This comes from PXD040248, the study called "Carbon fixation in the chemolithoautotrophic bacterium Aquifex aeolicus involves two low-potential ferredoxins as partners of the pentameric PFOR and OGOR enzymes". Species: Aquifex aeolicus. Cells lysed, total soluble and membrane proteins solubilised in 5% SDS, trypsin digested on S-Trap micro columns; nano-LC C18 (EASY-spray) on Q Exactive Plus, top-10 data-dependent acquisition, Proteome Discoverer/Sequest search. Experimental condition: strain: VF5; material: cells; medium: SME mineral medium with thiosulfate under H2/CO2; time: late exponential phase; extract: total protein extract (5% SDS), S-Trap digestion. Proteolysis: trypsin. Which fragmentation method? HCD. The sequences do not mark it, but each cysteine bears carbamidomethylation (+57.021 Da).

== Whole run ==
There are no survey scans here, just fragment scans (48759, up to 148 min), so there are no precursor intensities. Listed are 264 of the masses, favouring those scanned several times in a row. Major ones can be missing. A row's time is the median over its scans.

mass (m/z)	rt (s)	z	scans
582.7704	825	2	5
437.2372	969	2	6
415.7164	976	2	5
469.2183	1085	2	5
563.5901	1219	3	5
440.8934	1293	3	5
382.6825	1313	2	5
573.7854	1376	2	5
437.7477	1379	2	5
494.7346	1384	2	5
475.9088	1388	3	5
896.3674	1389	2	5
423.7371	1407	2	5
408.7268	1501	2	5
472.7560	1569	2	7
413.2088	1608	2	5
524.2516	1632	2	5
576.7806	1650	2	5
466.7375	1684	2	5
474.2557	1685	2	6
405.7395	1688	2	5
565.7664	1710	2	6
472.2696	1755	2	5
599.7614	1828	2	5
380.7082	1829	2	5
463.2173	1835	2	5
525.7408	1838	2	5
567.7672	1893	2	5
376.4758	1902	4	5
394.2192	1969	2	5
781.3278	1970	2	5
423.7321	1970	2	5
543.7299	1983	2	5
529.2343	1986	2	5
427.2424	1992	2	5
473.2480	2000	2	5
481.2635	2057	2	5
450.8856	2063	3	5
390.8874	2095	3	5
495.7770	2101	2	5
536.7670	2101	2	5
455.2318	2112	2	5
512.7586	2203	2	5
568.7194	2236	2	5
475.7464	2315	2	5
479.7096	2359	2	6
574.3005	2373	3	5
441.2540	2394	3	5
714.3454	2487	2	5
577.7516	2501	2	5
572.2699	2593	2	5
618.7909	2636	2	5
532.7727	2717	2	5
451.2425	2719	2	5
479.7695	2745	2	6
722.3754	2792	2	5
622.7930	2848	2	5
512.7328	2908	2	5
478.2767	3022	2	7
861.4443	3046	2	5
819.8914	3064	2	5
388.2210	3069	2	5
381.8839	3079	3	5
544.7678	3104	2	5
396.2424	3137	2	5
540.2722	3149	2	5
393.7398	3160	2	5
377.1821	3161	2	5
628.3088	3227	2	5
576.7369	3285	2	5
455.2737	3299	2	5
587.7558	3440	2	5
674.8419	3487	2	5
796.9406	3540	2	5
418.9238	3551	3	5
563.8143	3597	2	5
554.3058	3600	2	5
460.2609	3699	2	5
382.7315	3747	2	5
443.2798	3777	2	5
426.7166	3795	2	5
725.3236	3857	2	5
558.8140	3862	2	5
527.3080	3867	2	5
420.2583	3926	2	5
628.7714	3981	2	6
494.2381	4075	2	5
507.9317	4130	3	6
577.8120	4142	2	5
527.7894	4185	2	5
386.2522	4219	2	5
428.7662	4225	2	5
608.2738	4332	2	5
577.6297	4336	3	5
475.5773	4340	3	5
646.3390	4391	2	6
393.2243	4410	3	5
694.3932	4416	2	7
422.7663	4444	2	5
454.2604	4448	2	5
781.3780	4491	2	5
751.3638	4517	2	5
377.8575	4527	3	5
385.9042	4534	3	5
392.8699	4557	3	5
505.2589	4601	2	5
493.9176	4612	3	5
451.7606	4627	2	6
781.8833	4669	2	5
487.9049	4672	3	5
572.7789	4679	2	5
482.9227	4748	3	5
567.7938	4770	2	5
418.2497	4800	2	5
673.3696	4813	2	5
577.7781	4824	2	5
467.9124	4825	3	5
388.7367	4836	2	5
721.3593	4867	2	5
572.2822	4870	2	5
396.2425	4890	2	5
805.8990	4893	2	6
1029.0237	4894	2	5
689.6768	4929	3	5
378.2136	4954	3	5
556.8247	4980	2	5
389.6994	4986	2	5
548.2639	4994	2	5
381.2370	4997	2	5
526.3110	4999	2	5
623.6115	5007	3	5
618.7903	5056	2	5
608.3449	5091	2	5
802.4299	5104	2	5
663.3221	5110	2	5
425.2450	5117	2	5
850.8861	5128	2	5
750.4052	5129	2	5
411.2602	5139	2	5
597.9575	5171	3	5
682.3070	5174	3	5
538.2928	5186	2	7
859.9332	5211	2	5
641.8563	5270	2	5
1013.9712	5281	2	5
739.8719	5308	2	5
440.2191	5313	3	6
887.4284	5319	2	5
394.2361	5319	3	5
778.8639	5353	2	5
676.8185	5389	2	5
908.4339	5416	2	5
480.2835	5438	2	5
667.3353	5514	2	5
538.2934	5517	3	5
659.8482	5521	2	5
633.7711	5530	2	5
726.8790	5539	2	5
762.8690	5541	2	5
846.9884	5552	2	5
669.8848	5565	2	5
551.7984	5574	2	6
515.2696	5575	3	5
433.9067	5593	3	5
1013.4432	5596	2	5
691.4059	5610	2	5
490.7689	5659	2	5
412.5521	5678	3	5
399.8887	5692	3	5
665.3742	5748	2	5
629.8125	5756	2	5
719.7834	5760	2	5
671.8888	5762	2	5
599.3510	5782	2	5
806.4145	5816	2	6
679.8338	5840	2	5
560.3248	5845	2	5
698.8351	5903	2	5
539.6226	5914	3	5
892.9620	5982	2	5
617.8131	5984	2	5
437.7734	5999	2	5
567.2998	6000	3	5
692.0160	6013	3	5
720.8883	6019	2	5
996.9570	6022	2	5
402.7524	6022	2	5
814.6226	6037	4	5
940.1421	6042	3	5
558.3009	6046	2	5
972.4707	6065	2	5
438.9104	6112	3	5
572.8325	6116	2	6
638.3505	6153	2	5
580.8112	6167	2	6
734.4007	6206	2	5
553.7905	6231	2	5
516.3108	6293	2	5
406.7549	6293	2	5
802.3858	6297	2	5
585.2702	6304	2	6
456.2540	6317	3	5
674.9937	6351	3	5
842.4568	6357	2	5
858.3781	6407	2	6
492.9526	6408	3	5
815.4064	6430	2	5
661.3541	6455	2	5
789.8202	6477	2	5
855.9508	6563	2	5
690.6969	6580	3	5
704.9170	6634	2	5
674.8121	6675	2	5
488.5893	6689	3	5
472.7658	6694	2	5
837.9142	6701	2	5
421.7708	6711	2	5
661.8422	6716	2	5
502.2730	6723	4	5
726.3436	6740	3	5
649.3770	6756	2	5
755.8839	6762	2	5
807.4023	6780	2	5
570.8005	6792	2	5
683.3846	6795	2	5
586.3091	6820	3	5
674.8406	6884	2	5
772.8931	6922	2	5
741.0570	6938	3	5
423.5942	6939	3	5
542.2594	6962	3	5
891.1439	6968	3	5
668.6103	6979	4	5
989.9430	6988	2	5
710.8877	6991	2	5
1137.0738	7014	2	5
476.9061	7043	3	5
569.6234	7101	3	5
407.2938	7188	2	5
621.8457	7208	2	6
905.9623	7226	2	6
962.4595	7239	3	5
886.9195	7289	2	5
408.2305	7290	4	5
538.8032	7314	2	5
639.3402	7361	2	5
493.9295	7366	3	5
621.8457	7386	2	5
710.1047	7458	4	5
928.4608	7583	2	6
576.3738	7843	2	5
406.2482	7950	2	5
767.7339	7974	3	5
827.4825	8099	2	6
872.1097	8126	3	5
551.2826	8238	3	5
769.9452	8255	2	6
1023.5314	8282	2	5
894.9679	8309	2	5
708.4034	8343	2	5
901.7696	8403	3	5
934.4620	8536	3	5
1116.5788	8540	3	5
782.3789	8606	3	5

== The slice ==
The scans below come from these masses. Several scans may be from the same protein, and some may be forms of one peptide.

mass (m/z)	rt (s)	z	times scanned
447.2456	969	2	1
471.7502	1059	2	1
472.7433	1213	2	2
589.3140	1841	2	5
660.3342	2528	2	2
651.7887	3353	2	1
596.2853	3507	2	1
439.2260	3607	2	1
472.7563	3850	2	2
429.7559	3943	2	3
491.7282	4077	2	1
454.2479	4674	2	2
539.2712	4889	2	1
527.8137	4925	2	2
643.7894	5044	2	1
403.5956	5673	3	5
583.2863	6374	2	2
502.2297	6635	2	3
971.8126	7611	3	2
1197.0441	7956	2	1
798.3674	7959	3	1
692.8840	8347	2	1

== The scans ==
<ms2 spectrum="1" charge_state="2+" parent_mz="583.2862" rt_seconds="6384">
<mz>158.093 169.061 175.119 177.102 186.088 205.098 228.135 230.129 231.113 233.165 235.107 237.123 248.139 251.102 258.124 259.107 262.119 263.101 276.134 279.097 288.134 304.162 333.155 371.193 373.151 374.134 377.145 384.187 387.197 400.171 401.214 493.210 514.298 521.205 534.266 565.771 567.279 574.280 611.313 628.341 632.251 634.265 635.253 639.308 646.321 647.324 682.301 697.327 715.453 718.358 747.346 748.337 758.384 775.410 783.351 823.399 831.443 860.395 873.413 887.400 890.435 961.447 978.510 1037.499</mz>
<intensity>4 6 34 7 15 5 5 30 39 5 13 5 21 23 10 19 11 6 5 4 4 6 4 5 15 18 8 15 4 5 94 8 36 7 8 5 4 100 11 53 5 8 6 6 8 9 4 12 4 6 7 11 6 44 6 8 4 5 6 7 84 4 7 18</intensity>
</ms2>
Assigned peaks: y1 +R (175.119), y2 +E (304.162), y3 +P (401.214), y4 +L (514.298), y5 +N (628.341), y6 +F (775.410), y7 +D (890.435), y8 +F (1037.499), b2 +QF (276.134), y1-NH3 (158.093), y3-NH3 (384.187), y5-NH3 (611.313), y6-NH3 (758.384), y7-NH3 (873.413), b2-H2O (258.124), b2-NH3 (259.107), b3-H2O (373.151), b3-NH3 (374.134), b4-NH3 (521.205), b5-H2O (634.265), b6-H2O (747.346), b6-NH3 (748.337), a2 (248.139), precursor-H2O++ (574.280), internal NL (228.135), internal FD-CO (235.107), internal FN (262.119), internal FD (263.101), internal DFN (377.145)
Ranking:
1. QFDFNLPER, probability 99%

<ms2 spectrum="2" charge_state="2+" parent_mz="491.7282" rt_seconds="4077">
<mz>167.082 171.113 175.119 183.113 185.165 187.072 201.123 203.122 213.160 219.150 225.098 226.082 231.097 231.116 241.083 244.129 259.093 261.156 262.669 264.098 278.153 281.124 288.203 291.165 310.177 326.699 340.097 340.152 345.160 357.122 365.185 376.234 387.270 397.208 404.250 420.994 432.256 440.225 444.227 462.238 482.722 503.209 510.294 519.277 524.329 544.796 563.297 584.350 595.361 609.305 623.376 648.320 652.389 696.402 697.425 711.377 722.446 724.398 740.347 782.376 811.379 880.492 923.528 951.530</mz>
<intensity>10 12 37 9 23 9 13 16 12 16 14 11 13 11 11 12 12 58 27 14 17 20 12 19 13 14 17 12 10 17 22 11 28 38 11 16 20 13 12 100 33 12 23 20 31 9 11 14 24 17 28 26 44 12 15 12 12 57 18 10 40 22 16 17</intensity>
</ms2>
Assigned peaks: y2 +MK (278.153), y3 +S (365.185), y4 +P (462.238), y5 +F (609.305), y6 +M (740.347), y4-H2O (444.227), b2-H2O (225.098), b2-NH3 (226.082), b3-NH3 (357.122), b4-H2O (503.209), precursor-H2O++ (482.722)
Ranking:
1. QNMFPSMK, probability 99%
Apparently also in the isolation window: GIYEDISGK (2+, m/z 491.25): b2 (171.113), y3 (291.165), y4 (404.250), y5 (519.277), y6 (648.320), y7 (811.379)

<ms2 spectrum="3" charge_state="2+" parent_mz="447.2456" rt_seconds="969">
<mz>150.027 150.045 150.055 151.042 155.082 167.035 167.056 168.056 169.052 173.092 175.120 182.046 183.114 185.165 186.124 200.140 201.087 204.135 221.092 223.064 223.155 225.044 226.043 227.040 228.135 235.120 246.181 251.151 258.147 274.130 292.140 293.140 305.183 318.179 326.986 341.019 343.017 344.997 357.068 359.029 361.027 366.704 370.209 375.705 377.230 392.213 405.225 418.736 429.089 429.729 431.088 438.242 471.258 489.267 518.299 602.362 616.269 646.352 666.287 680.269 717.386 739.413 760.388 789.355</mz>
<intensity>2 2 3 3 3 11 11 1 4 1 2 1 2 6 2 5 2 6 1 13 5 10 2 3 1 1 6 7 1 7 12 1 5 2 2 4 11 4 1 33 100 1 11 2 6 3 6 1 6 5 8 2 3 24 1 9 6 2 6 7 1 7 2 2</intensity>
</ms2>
Assigned peaks: y2 +GK (204.135), y3 +T (305.183), y4 +S (392.213), y5 +P (489.267), y7 +HL (739.413), y7++ (370.209), y8++ +P (418.736), b2 +GP (155.082), b3 +H (292.140), b4 +L (405.225), y2-H2O (186.124), y5-H2O (471.258), b3-H2O (274.130), a4 (377.230), precursor-H2O++ (438.242)
Ranking:
1. GPHLPSTGK, probability 99%

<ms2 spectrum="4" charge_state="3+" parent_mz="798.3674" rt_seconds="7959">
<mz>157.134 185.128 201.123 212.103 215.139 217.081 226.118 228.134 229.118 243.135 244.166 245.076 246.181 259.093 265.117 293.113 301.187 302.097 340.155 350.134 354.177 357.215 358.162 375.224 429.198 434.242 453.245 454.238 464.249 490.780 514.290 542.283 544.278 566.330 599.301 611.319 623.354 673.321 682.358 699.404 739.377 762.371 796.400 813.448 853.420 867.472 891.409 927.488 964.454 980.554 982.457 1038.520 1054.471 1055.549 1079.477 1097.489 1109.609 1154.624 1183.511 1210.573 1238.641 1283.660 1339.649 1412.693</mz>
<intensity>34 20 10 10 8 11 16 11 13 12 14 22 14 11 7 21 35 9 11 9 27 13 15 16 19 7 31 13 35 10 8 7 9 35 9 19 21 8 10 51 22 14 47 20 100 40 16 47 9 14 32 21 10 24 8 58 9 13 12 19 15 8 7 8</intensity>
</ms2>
Assigned peaks: y2 +PK (244.166), y3 +G (301.187), y4 +Y (464.249), y5 +F (611.319), y6 +A (682.358), y7 +G (739.377), y8 +G (796.400), y9 +G (853.420), y10 +E (982.457), y11 +D (1097.489), y12 +I (1210.573), b2 +AI (185.128), b4 +ED (429.198), b5 +L (542.283), b6 +G (599.301), b7 +Y (762.371), b8 +E (891.409), b9 +Y (1054.471), b10 +E (1183.511), y10-H2O (964.454), y11-H2O (1079.477), a2 (157.134), a5 (514.290), internal DL-CO (201.123), internal IE-CO (215.139), internal ED-CO (217.081), internal DL (229.118), internal IE (243.135), internal ED (245.076), internal YE-CO (265.117), internal YE (293.113), internal DEG (302.097), internal GYE (350.134), internal IED (358.162)
Ranking:
1. AIEDLGYEYEIDEGGGAFYGPK, probability 99%

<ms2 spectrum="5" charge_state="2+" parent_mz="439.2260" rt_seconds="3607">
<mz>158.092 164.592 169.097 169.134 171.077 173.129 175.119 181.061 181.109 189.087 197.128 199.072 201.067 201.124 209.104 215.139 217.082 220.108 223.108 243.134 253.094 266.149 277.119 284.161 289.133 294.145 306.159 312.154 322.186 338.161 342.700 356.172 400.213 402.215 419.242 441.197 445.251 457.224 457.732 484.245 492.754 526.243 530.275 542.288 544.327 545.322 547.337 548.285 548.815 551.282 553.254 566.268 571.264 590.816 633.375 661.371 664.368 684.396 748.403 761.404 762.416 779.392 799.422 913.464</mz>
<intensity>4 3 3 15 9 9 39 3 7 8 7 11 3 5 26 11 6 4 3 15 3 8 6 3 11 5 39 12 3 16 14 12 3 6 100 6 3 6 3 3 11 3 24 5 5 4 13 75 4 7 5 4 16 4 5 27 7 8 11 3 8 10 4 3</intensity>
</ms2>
Assigned peaks: y1 +R (175.119), y2 +M (306.159), y3 +I (419.242), y4 +E (548.285), y5 +L (661.371), y6 +S (748.403), b2 +ES (217.082), y1-NH3 (158.092), y2-NH3 (289.133), y3-NH3 (402.215), y4-H2O (530.275), y5-H2O++ (322.186), b2-H2O (199.072), b3-H2O (312.154), b4-H2O (441.197), a2 (189.087), internal SL-CO (173.129), internal SL (201.124), internal LE-CO (215.139), internal LE (243.134)
Ranking:
1. ESLEIMR, probability 99%

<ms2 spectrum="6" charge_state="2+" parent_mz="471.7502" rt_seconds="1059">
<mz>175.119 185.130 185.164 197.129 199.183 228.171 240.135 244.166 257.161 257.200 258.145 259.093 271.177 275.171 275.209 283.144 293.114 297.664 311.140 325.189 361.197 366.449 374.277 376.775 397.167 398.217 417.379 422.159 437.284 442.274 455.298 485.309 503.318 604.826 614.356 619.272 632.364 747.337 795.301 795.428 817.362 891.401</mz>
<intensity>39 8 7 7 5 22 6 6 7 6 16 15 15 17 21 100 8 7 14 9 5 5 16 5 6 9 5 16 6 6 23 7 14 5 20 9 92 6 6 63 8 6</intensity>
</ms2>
Assigned peaks: y2 +KK (275.209), y3 +V (374.277), y4 +E (503.318), y5 +E (632.364), y6 +Y (795.428), y6++ (398.217), b2 +FY (311.140), y2-H2O (257.200), y4-H2O (485.309), y5-H2O (614.356), a2 (283.144), internal VK (228.171), internal EE (259.093), internal YE (293.114), internal YEE (422.159)
Ranking:
1. FYEEVKK, probability 99%

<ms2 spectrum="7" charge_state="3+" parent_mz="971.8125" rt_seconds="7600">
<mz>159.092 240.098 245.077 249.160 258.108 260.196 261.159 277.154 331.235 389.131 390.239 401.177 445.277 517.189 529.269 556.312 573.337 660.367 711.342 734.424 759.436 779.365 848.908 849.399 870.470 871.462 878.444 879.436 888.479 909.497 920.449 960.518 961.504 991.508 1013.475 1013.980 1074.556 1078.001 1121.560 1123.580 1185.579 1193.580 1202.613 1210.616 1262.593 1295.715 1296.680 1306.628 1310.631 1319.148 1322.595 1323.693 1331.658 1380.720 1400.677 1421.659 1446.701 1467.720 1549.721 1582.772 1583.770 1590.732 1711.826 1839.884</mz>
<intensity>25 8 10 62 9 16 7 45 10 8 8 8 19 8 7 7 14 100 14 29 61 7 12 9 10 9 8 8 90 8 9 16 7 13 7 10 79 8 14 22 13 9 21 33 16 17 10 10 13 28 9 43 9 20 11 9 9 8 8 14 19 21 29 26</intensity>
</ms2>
Assigned peaks: y2 +LK (260.196), y3 +A (331.235), y4 +N (445.277), y5 +Q (573.337), y6 +S (660.367), y7 +V (759.436), y8 +E (888.479), y9 +W (1074.556), y10 +Q (1202.613), y11 +E (1331.658), y12 +D (1446.701), y14 +GS (1590.732), y22++ (1262.593), y23++ +L (1319.148), y24++ +Y (1400.677), b2 +IY (277.154), b3 +L (390.239), b6 +STR (734.424), b8 +PE (960.518), b9 +Y (1123.580), b10 +S (1210.616), b11 +I (1323.693), b12 +G (1380.720), b13 +S (1467.720), b14 +D (1582.772), b15 +E (1711.826), b16 +Q (1839.884), b16++ (920.449), b17++ +W (1013.475), b18++ +E (1078.001), y5-NH3 (556.312), y8-H2O (870.470), y8-NH3 (871.462), y9-NH3++ (529.269), y10-NH3 (1185.579), y23-NH3++ (1310.631), b10-NH3 (1193.580), a2 (249.160), internal EQ-H2O (240.098), internal DE (245.077), internal EQ (258.108), internal GSDE (389.131), internal SQNA (401.177), imm(W) (159.092), b17++ M+1 (1013.980), b14 M+1 (1583.770)
Ranking:
1. IYLSTRPEYSIGSDEQWEVSQNALK, probability 99%

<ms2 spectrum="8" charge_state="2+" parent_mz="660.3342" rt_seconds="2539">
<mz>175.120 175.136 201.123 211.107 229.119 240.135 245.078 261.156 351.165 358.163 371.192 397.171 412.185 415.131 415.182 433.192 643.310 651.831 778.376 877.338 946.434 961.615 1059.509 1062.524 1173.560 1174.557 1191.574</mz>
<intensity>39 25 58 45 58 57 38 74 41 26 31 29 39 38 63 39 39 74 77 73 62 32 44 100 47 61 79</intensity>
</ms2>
Assigned peaks: y2 +NK (261.156), y7 (778.376), y10 +GNL (1062.524), y11 +E (1191.574), b9 (946.434), b10 +L (1059.509), b11 +N (1173.560), y11-NH3 (1174.557), b2-H2O (240.135), b4-NH3 (412.185), precursor-NH3++ (651.831)
Ranking:
1. KEGNLGSMELNK, probability 99%

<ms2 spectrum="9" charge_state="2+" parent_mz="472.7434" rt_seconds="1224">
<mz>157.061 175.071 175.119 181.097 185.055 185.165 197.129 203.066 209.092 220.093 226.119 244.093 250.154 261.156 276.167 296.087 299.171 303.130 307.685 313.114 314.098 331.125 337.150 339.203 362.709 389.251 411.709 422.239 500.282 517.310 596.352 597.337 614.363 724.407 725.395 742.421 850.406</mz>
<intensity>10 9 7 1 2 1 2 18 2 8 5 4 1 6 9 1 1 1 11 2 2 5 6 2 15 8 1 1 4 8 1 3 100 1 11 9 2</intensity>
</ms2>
Assigned peaks: y1 +R (175.119), y2 +T (276.167), y3 +L (389.251), y4 +Q (517.310), y5 +P (614.363), y5++ (307.685), y6 +Q (742.421), b2 +SD (203.066), b3 +Q (331.125), y4-NH3 (500.282), y4-H2O++ (250.154), y5-H2O (596.352), y5-NH3 (597.337), y5-NH3++ (299.171), y6-H2O (724.407), y6-NH3 (725.395), y6-H2O++ (362.709), b2-H2O (185.055), b3-H2O (313.114), b3-NH3 (314.098), a2 (175.071), a3 (303.130), internal QP (226.119), internal DQ (244.093), internal PQL (339.203)
Ranking:
1. SDQPQLTR, probability 99%

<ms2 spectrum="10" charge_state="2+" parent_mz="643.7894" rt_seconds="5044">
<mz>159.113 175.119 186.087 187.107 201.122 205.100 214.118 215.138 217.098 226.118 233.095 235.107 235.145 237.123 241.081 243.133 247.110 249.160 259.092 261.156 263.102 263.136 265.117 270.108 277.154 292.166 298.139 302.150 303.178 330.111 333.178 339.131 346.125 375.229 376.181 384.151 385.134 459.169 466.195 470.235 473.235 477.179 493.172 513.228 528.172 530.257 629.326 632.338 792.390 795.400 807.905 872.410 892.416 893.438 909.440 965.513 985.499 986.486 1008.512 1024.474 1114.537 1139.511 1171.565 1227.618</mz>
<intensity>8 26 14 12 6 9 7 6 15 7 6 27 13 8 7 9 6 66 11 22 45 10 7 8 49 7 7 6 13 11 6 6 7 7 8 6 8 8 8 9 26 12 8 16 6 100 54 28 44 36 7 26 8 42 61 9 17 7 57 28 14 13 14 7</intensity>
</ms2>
Assigned peaks: y2 +NK (261.156), y3 +D (376.181), y4 +P (473.235), y5 +G (530.257), y6 +V (629.326), y7 +Y (792.390), y8 +T (893.438), y9 +M (1024.474), y10 +D (1139.511), b2 +FD (263.102), y5-NH3 (513.228), b4-H2O (477.179), a2 (235.107), internal GPD (270.108), internal GPDN (384.151)
Ranking:
1. FDMTYVGPDNK, probability 99%
Apparently also in the isolation window: IYVNYTENLR (2+, m/z 642.83): y1 (175.119), b2 (277.154), y5 (632.338), y6 (795.400), y7 (909.440), y8 (1008.512)

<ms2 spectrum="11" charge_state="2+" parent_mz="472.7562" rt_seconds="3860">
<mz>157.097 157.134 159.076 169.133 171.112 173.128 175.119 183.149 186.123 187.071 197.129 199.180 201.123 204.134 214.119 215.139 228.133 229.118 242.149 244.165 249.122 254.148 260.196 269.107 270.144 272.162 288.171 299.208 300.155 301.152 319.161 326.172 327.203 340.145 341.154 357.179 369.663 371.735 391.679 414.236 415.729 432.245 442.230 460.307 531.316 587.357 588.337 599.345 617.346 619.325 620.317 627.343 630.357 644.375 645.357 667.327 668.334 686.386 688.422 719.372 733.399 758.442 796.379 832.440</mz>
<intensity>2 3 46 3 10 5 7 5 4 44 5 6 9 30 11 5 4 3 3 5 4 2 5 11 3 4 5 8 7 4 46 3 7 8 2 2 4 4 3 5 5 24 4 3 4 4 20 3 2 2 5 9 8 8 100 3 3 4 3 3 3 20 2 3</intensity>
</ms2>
Assigned peaks: y2 +GK (204.134), y3 +N(deam) (319.161), y4 +I (432.245), y5 +V (531.316), y6 +G (588.337), y7 +G (645.357), y8 +L (758.442), b2 +DA (187.071), b3 +L (300.155), b4 +G (357.179), y2-H2O (186.123), y3-H2O (301.152), y4-H2O (414.236), a2 (159.076), a3 (272.162), internal GV (157.097), internal LG (171.112), internal IN(deam)-CO (201.123), internal GGV (214.119), internal LGG (228.133), internal IN(deam) (229.118), internal ALG (242.149), internal LGGV (327.203)
Ranking:
1. DALGGVIN(deam)GK, probability 99%

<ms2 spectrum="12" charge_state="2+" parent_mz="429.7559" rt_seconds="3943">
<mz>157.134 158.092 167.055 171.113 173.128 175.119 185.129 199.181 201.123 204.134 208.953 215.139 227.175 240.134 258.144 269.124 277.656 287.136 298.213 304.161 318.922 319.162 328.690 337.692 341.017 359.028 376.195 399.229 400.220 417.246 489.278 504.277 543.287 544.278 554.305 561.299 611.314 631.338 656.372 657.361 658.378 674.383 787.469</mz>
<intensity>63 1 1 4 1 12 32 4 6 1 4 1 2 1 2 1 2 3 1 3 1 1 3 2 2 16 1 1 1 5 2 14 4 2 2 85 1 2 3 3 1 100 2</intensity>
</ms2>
Assigned peaks: y1 +R (175.119), y2 +E (304.161), y3 +I (417.246), y4 +S (504.277), y5 +G (561.299), y6 +L (674.383), y6++ (337.692), y7 +L (787.469), b2 +AL (185.129), b3 +L (298.213), y1-NH3 (158.092), y2-NH3 (287.136), y3-NH3 (400.220), y5-H2O (543.287), y5-NH3 (544.278), y6-H2O (656.372), y6-NH3 (657.361), y6-H2O++ (328.690), a2 (157.134), internal LG (171.113), internal SI-CO (173.128), internal LL-CO (199.181), internal SI (201.123), internal LL (227.175), internal LGS-H2O (240.134), internal LGS (258.144)
Ranking:
1. ALLGSIER, probability 99%

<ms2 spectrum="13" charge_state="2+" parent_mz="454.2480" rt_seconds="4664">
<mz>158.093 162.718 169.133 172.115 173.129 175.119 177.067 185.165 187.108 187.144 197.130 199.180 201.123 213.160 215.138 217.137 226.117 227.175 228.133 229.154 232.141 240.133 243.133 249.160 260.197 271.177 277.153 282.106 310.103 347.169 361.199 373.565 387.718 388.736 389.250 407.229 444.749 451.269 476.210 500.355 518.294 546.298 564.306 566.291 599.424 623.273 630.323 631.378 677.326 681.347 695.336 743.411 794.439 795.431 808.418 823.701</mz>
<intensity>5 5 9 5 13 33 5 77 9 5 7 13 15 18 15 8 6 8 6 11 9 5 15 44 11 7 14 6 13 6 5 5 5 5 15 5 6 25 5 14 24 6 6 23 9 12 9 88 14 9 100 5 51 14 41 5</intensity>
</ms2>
Assigned peaks: y1 +R (175.119), y3 +YL (451.269), y4 +D (566.291), y5 +E (695.336), y6 +L (808.418), b2 +VL (213.160), y1-NH3 (158.093), y2-NH3 (271.177), y5-H2O (677.326), a2 (185.165)
Ranking:
1. VLEDYLR, probability 99%
Apparently also in the isolation window: IYLETLR (2+, m/z 454.27): b2 (277.153), y3 (389.250), y4 (518.294), y5 (631.378), y6 (794.439)

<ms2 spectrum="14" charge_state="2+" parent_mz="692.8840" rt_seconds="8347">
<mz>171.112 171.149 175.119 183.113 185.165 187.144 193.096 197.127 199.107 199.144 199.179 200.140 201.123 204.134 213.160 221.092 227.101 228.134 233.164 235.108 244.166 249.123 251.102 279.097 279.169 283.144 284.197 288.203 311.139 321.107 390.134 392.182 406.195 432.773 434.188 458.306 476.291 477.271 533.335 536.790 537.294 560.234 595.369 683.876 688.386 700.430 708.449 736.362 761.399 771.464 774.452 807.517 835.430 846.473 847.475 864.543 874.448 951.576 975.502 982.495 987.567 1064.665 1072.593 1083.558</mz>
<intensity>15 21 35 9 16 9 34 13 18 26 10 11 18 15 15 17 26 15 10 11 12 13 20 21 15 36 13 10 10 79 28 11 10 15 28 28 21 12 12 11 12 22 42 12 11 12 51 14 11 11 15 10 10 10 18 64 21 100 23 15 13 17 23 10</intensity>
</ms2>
Assigned peaks: y1 +R (175.119), y2 +L (288.203), y4 +GL (458.306), y5 +H (595.369), y6 +L (708.449), y7 +V (807.517), y8 +G (864.543), y8++ (432.773), y9 +S (951.576), y9++ (476.291), y10 +L (1064.665), b2 +(fo)-YE (321.107), b3 +L (434.188), b5-H2O (560.234), a3 (406.195), precursor-H2O++ (683.876), internal GL (171.112), internal LS-H2O (183.113), internal VL-CO (185.165), internal LS (201.123), internal VL (213.160), internal GLL (284.197)
Ranking:
1. (fo)-YELSGVLHGLLR, probability 85%

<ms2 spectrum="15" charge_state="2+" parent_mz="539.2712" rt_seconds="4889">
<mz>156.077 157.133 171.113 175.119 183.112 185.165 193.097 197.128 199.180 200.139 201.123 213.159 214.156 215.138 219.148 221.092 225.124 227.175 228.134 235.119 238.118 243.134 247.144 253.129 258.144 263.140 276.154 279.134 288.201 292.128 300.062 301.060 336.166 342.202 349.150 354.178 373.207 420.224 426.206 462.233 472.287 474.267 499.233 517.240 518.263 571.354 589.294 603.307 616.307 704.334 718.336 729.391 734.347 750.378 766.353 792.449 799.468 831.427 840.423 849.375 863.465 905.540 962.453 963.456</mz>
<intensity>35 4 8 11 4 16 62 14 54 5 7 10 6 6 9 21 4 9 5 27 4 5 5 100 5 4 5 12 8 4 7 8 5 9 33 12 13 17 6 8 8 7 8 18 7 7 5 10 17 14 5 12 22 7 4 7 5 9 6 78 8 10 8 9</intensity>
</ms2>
Assigned peaks: y1 +H (156.077), y2 +P (253.129), y3 +T (354.178), y4 +Y (517.240), y5 +V (616.307), y6 +L (729.391), b2 +GY (221.092), b3 +Q (349.150), b4 +L (462.233), y2-H2O (235.119), y3-H2O (336.166), y4-H2O (499.233), y7-NH3 (840.423), y7-H2O++ (420.224), a2 (193.097)
Ranking:
1. GYQLVYTPH, probability 99%

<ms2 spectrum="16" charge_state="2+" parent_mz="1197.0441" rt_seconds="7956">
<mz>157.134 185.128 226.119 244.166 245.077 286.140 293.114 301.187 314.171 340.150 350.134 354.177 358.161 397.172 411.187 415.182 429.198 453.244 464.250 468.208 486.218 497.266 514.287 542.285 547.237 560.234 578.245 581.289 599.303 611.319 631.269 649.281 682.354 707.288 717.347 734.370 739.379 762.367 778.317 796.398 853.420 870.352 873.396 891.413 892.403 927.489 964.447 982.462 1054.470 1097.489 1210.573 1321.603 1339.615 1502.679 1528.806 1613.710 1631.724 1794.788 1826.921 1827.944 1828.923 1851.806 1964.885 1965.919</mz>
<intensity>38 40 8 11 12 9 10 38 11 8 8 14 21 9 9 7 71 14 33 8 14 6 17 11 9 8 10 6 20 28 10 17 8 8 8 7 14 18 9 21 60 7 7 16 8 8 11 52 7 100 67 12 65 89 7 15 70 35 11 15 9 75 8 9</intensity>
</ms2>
The same neutral mass as scan 4, in a different charge state and at about the same time. Recurring here: scan 4's y5, y6, y7, y8, y9, y10, y11 and y12.
Assigned peaks: y2 +PK (244.166), y3 +G (301.187), y4 +Y (464.250), y5 +F (611.319), y6 +A (682.354), y7 +G (739.379), y8 +G (796.398), y9 +G (853.420), y10 +E (982.462), y11 +D (1097.489), y12 +I (1210.573), y13 +E (1339.615), y14 +Y (1502.679), y15 +E (1631.724), y16 +Y (1794.788), y17 +G (1851.806), y18 +L (1964.885), b2 +AI (185.128), b3 +E (314.171), b4 +D (429.198), b5 +L (542.285), b6 +G (599.303), b7 +Y (762.367), b8 +E (891.413), b9 +Y (1054.470), y10-H2O (964.447), y13-H2O (1321.603), y15-H2O (1613.710), b4-H2O (411.187), b6-H2O (581.289), b8-H2O (873.396), a2 (157.134), a5 (514.287), a7 (734.370), internal ED (245.077), internal DLG (286.140), internal YE (293.114), internal IED-H2O (340.150), internal GYE (350.134), internal IED (358.161), internal EDLG (415.182)
Ranking:
1. AIEDLGYEYEIDEGGGAFYGPK, probability 99%

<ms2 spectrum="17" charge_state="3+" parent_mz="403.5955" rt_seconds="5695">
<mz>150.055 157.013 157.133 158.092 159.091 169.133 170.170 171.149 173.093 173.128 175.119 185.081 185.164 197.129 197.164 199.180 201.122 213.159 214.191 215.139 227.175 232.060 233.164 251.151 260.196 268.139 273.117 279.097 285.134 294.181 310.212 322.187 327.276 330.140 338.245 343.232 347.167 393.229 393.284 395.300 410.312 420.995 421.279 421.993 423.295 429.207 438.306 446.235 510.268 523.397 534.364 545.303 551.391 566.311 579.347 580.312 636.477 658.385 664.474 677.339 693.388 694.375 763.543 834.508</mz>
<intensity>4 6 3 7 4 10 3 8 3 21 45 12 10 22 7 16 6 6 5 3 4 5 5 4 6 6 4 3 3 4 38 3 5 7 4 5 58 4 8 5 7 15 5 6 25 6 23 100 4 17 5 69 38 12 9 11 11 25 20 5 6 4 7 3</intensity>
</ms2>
Assigned peaks: y1 +R (175.119), y3 +GD (347.167), y4 +V (446.235), y5 +V (545.303), y6 +L (658.385), b4 (438.306), b5 +I (551.391), b6 +L (664.474), b7 +V (763.543), y1-NH3 (158.092), y2-NH3 (273.117), y3-NH3 (330.140), y4-NH3 (429.207), b4-NH3 (421.279), b5-NH3 (534.364), b8-NH3++ (423.295), a2 (214.191), a4 (410.312), a5 (523.397), a6 (636.477), internal PV-CO (169.133), internal VI-CO (185.164), internal PV (197.129), internal IL-CO (199.180), internal VI (213.159), internal IL (227.175), internal IPV (310.212)
Ranking:
1. KIPVILVVGDR, probability 99%

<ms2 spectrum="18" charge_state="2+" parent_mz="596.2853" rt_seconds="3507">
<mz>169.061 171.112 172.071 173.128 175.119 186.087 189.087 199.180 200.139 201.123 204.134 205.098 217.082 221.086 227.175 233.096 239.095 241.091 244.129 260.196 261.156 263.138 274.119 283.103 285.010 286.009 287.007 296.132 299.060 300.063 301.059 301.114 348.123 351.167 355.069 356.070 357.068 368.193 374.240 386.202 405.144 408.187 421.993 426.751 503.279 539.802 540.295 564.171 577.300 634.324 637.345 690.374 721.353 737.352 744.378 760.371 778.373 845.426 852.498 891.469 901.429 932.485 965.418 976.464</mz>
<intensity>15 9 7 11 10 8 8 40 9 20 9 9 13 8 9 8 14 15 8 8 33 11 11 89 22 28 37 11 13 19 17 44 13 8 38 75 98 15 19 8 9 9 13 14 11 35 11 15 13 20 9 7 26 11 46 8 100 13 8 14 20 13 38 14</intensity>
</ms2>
Assigned peaks: y2 +NK (261.156), y3 +L (374.240), y4 +E (503.279), y5 +M (634.324), y6 +S (721.353), y7 +G (778.373), y8 +L (891.469), b3 +EGN (301.114), y2-NH3 (244.129), y7-H2O (760.371), b2-H2O (169.061), b3-H2O (283.103), internal SME (348.123), internal GSME (405.144)
Ranking:
1. EGNLGSMELNK, probability 99%

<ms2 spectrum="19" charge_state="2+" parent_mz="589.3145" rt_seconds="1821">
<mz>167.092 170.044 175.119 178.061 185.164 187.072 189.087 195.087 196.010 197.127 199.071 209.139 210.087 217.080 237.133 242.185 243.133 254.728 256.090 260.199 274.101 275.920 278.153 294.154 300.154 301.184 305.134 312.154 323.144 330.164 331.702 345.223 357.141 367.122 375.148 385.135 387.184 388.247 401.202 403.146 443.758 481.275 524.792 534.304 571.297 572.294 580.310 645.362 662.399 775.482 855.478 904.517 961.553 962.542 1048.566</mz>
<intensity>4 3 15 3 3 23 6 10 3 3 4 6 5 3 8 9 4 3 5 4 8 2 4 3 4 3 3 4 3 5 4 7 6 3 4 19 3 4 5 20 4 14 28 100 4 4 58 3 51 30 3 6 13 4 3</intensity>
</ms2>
Assigned peaks: y1 +R (175.119), y4 +PVY (534.304), y5 +K (662.399), y5++ (331.702), y6 +I (775.482), y6++ (388.247), y7 +E (904.517), y8 +G (961.553), y8++ (481.275), y9 +S (1048.566), y9++ (524.792), b2 +ES (217.080), b3 +G (274.101), b4 +E (403.146), y5-NH3 (645.362), y7-H2O++ (443.758), b2-H2O (199.071), b3-H2O (256.090), b4-H2O (385.135), a2 (189.087), a4 (375.148), precursor-H2O++ (580.310), internal GE (187.072), internal PV (197.127), internal IK (242.185), internal EI (243.133), internal GEI (300.154), internal SGEI (387.184)
Ranking:
1. ESGEIKPVYR, probability 99%

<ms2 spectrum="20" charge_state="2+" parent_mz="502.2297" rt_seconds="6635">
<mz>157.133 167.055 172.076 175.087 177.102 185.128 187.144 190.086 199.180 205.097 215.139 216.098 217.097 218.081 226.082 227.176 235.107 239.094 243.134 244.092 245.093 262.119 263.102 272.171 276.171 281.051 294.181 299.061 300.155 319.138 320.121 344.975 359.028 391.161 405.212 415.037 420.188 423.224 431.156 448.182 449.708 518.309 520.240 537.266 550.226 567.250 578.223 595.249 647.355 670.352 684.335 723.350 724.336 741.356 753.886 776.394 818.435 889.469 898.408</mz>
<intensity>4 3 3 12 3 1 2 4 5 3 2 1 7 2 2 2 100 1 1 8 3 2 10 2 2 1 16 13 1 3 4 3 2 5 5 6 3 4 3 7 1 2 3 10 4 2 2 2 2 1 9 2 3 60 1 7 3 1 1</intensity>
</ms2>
Assigned peaks: y2 +FK (294.181), y3 +E (423.224), y4 +N (537.266), y5 +F (684.335), y6 +G (741.356), b2 +DF (263.102), b3 +G (320.121), y2-H2O (276.171), y3-H2O (405.212), y4-NH3 (520.240), y6-H2O (723.350), y6-NH3 (724.336), b2-H2O (245.093), a2 (235.107), internal FG-CO (177.102), internal FG (205.097), internal NE-CO (216.098), internal NE-H2O (226.082), internal NE (244.092), internal FN (262.119), internal GFN (319.138), internal FNE (391.161), internal GFNE (448.182)
Ranking:
1. DFGFNEFK, probability 99%

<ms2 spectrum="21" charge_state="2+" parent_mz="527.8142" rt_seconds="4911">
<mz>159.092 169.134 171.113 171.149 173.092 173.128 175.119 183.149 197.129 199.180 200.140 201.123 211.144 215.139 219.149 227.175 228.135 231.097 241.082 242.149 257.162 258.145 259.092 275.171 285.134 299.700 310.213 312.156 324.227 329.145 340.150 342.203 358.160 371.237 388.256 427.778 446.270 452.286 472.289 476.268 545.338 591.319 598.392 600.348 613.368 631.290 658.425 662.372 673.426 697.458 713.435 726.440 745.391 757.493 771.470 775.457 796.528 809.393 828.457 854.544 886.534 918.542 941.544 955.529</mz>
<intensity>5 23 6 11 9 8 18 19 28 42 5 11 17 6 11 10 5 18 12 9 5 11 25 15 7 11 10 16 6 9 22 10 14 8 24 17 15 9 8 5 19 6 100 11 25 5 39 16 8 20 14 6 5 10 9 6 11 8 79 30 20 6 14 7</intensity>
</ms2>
Assigned peaks: y1 +R (175.119), y3 +PV (371.237), y4 +T (472.289), y5 +Q (600.348), y6 +L (713.435), y7 +D (828.457), y8 +I (941.544), b2 +II (227.175), b3 +D (342.203), y2-NH3 (257.162), y4-NH3++ (228.135), a2 (199.180)
Ranking:
1. IIDLQTPVR, probability 95%

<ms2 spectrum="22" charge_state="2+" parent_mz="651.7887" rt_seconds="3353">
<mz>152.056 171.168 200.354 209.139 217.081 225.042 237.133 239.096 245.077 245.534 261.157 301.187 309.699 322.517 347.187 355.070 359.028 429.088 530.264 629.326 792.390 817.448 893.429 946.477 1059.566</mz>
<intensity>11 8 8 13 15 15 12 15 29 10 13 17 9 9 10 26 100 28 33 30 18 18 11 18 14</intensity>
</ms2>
Against scan 10, this peptide measures about 16.00 Da heavier. Recurring here: scan 10's y2, y5, y6, y7 and y8.
Assigned peaks: y2 +NK (261.157), y5 +GPD (530.264), y6 +V (629.326), y7 +Y (792.390), y8 +T (893.429)
Ranking:
1. FDM(ox)TYVGPDNK, probability 99%

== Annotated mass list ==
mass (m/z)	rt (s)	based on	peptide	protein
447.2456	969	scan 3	GPHLPSTGK	thrS
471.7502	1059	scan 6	FYEEVKK	thrS
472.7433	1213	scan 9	SDQPQLTR	thrS
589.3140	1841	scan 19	ESGEIKPVYR	thrS
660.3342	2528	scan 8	KEGNLGSMELNK	thrS
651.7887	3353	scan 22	FDM(ox)TYVGPDNK	thrS
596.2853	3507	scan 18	EGNLGSMELNK	thrS
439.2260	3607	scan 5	ESLEIMR	thrS
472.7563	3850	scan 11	DALGGVIN(deam)GK	thrS
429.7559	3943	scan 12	ALLGSIER	thrS
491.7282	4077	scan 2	QNMFPSMK	thrS
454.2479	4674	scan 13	VLEDYLR	thrS
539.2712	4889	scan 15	GYQLVYTPH	thrS
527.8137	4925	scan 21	IIDLQTPVR	thrS
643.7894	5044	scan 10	FDMTYVGPDNK	thrS
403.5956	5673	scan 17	KIPVILVVGDR	thrS
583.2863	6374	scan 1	QFDFNLPER	thrS
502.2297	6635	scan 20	DFGFNEFK	thrS
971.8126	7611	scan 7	IYLSTRPEYSIGSDEQWEVSQNALK	thrS
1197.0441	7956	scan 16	AIEDLGYEYEIDEGGGAFYGPK	thrS
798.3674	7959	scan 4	AIEDLGYEYEIDEGGGAFYGPK	thrS
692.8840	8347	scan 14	(fo)-YELSGVLHGLLR	thrS

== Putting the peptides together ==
- Scans 1, 2, 3, 4, 5, 6, 7, 8, 9, 10, 11, 12, 13, 14, 15, 16, 17, 18, 19, 20, 21 and 22: 20 peptides of Threonine--tRNA ligase (thrS, O67583). These scans cover residues 32-60, 64-70, 184-192, 210-217, 235-241, 277-283, 290-298, 316-323, 366-377, 412-444, 446-467, 486-505, 515-522, 591-601 and 614-625 of its 638 residues.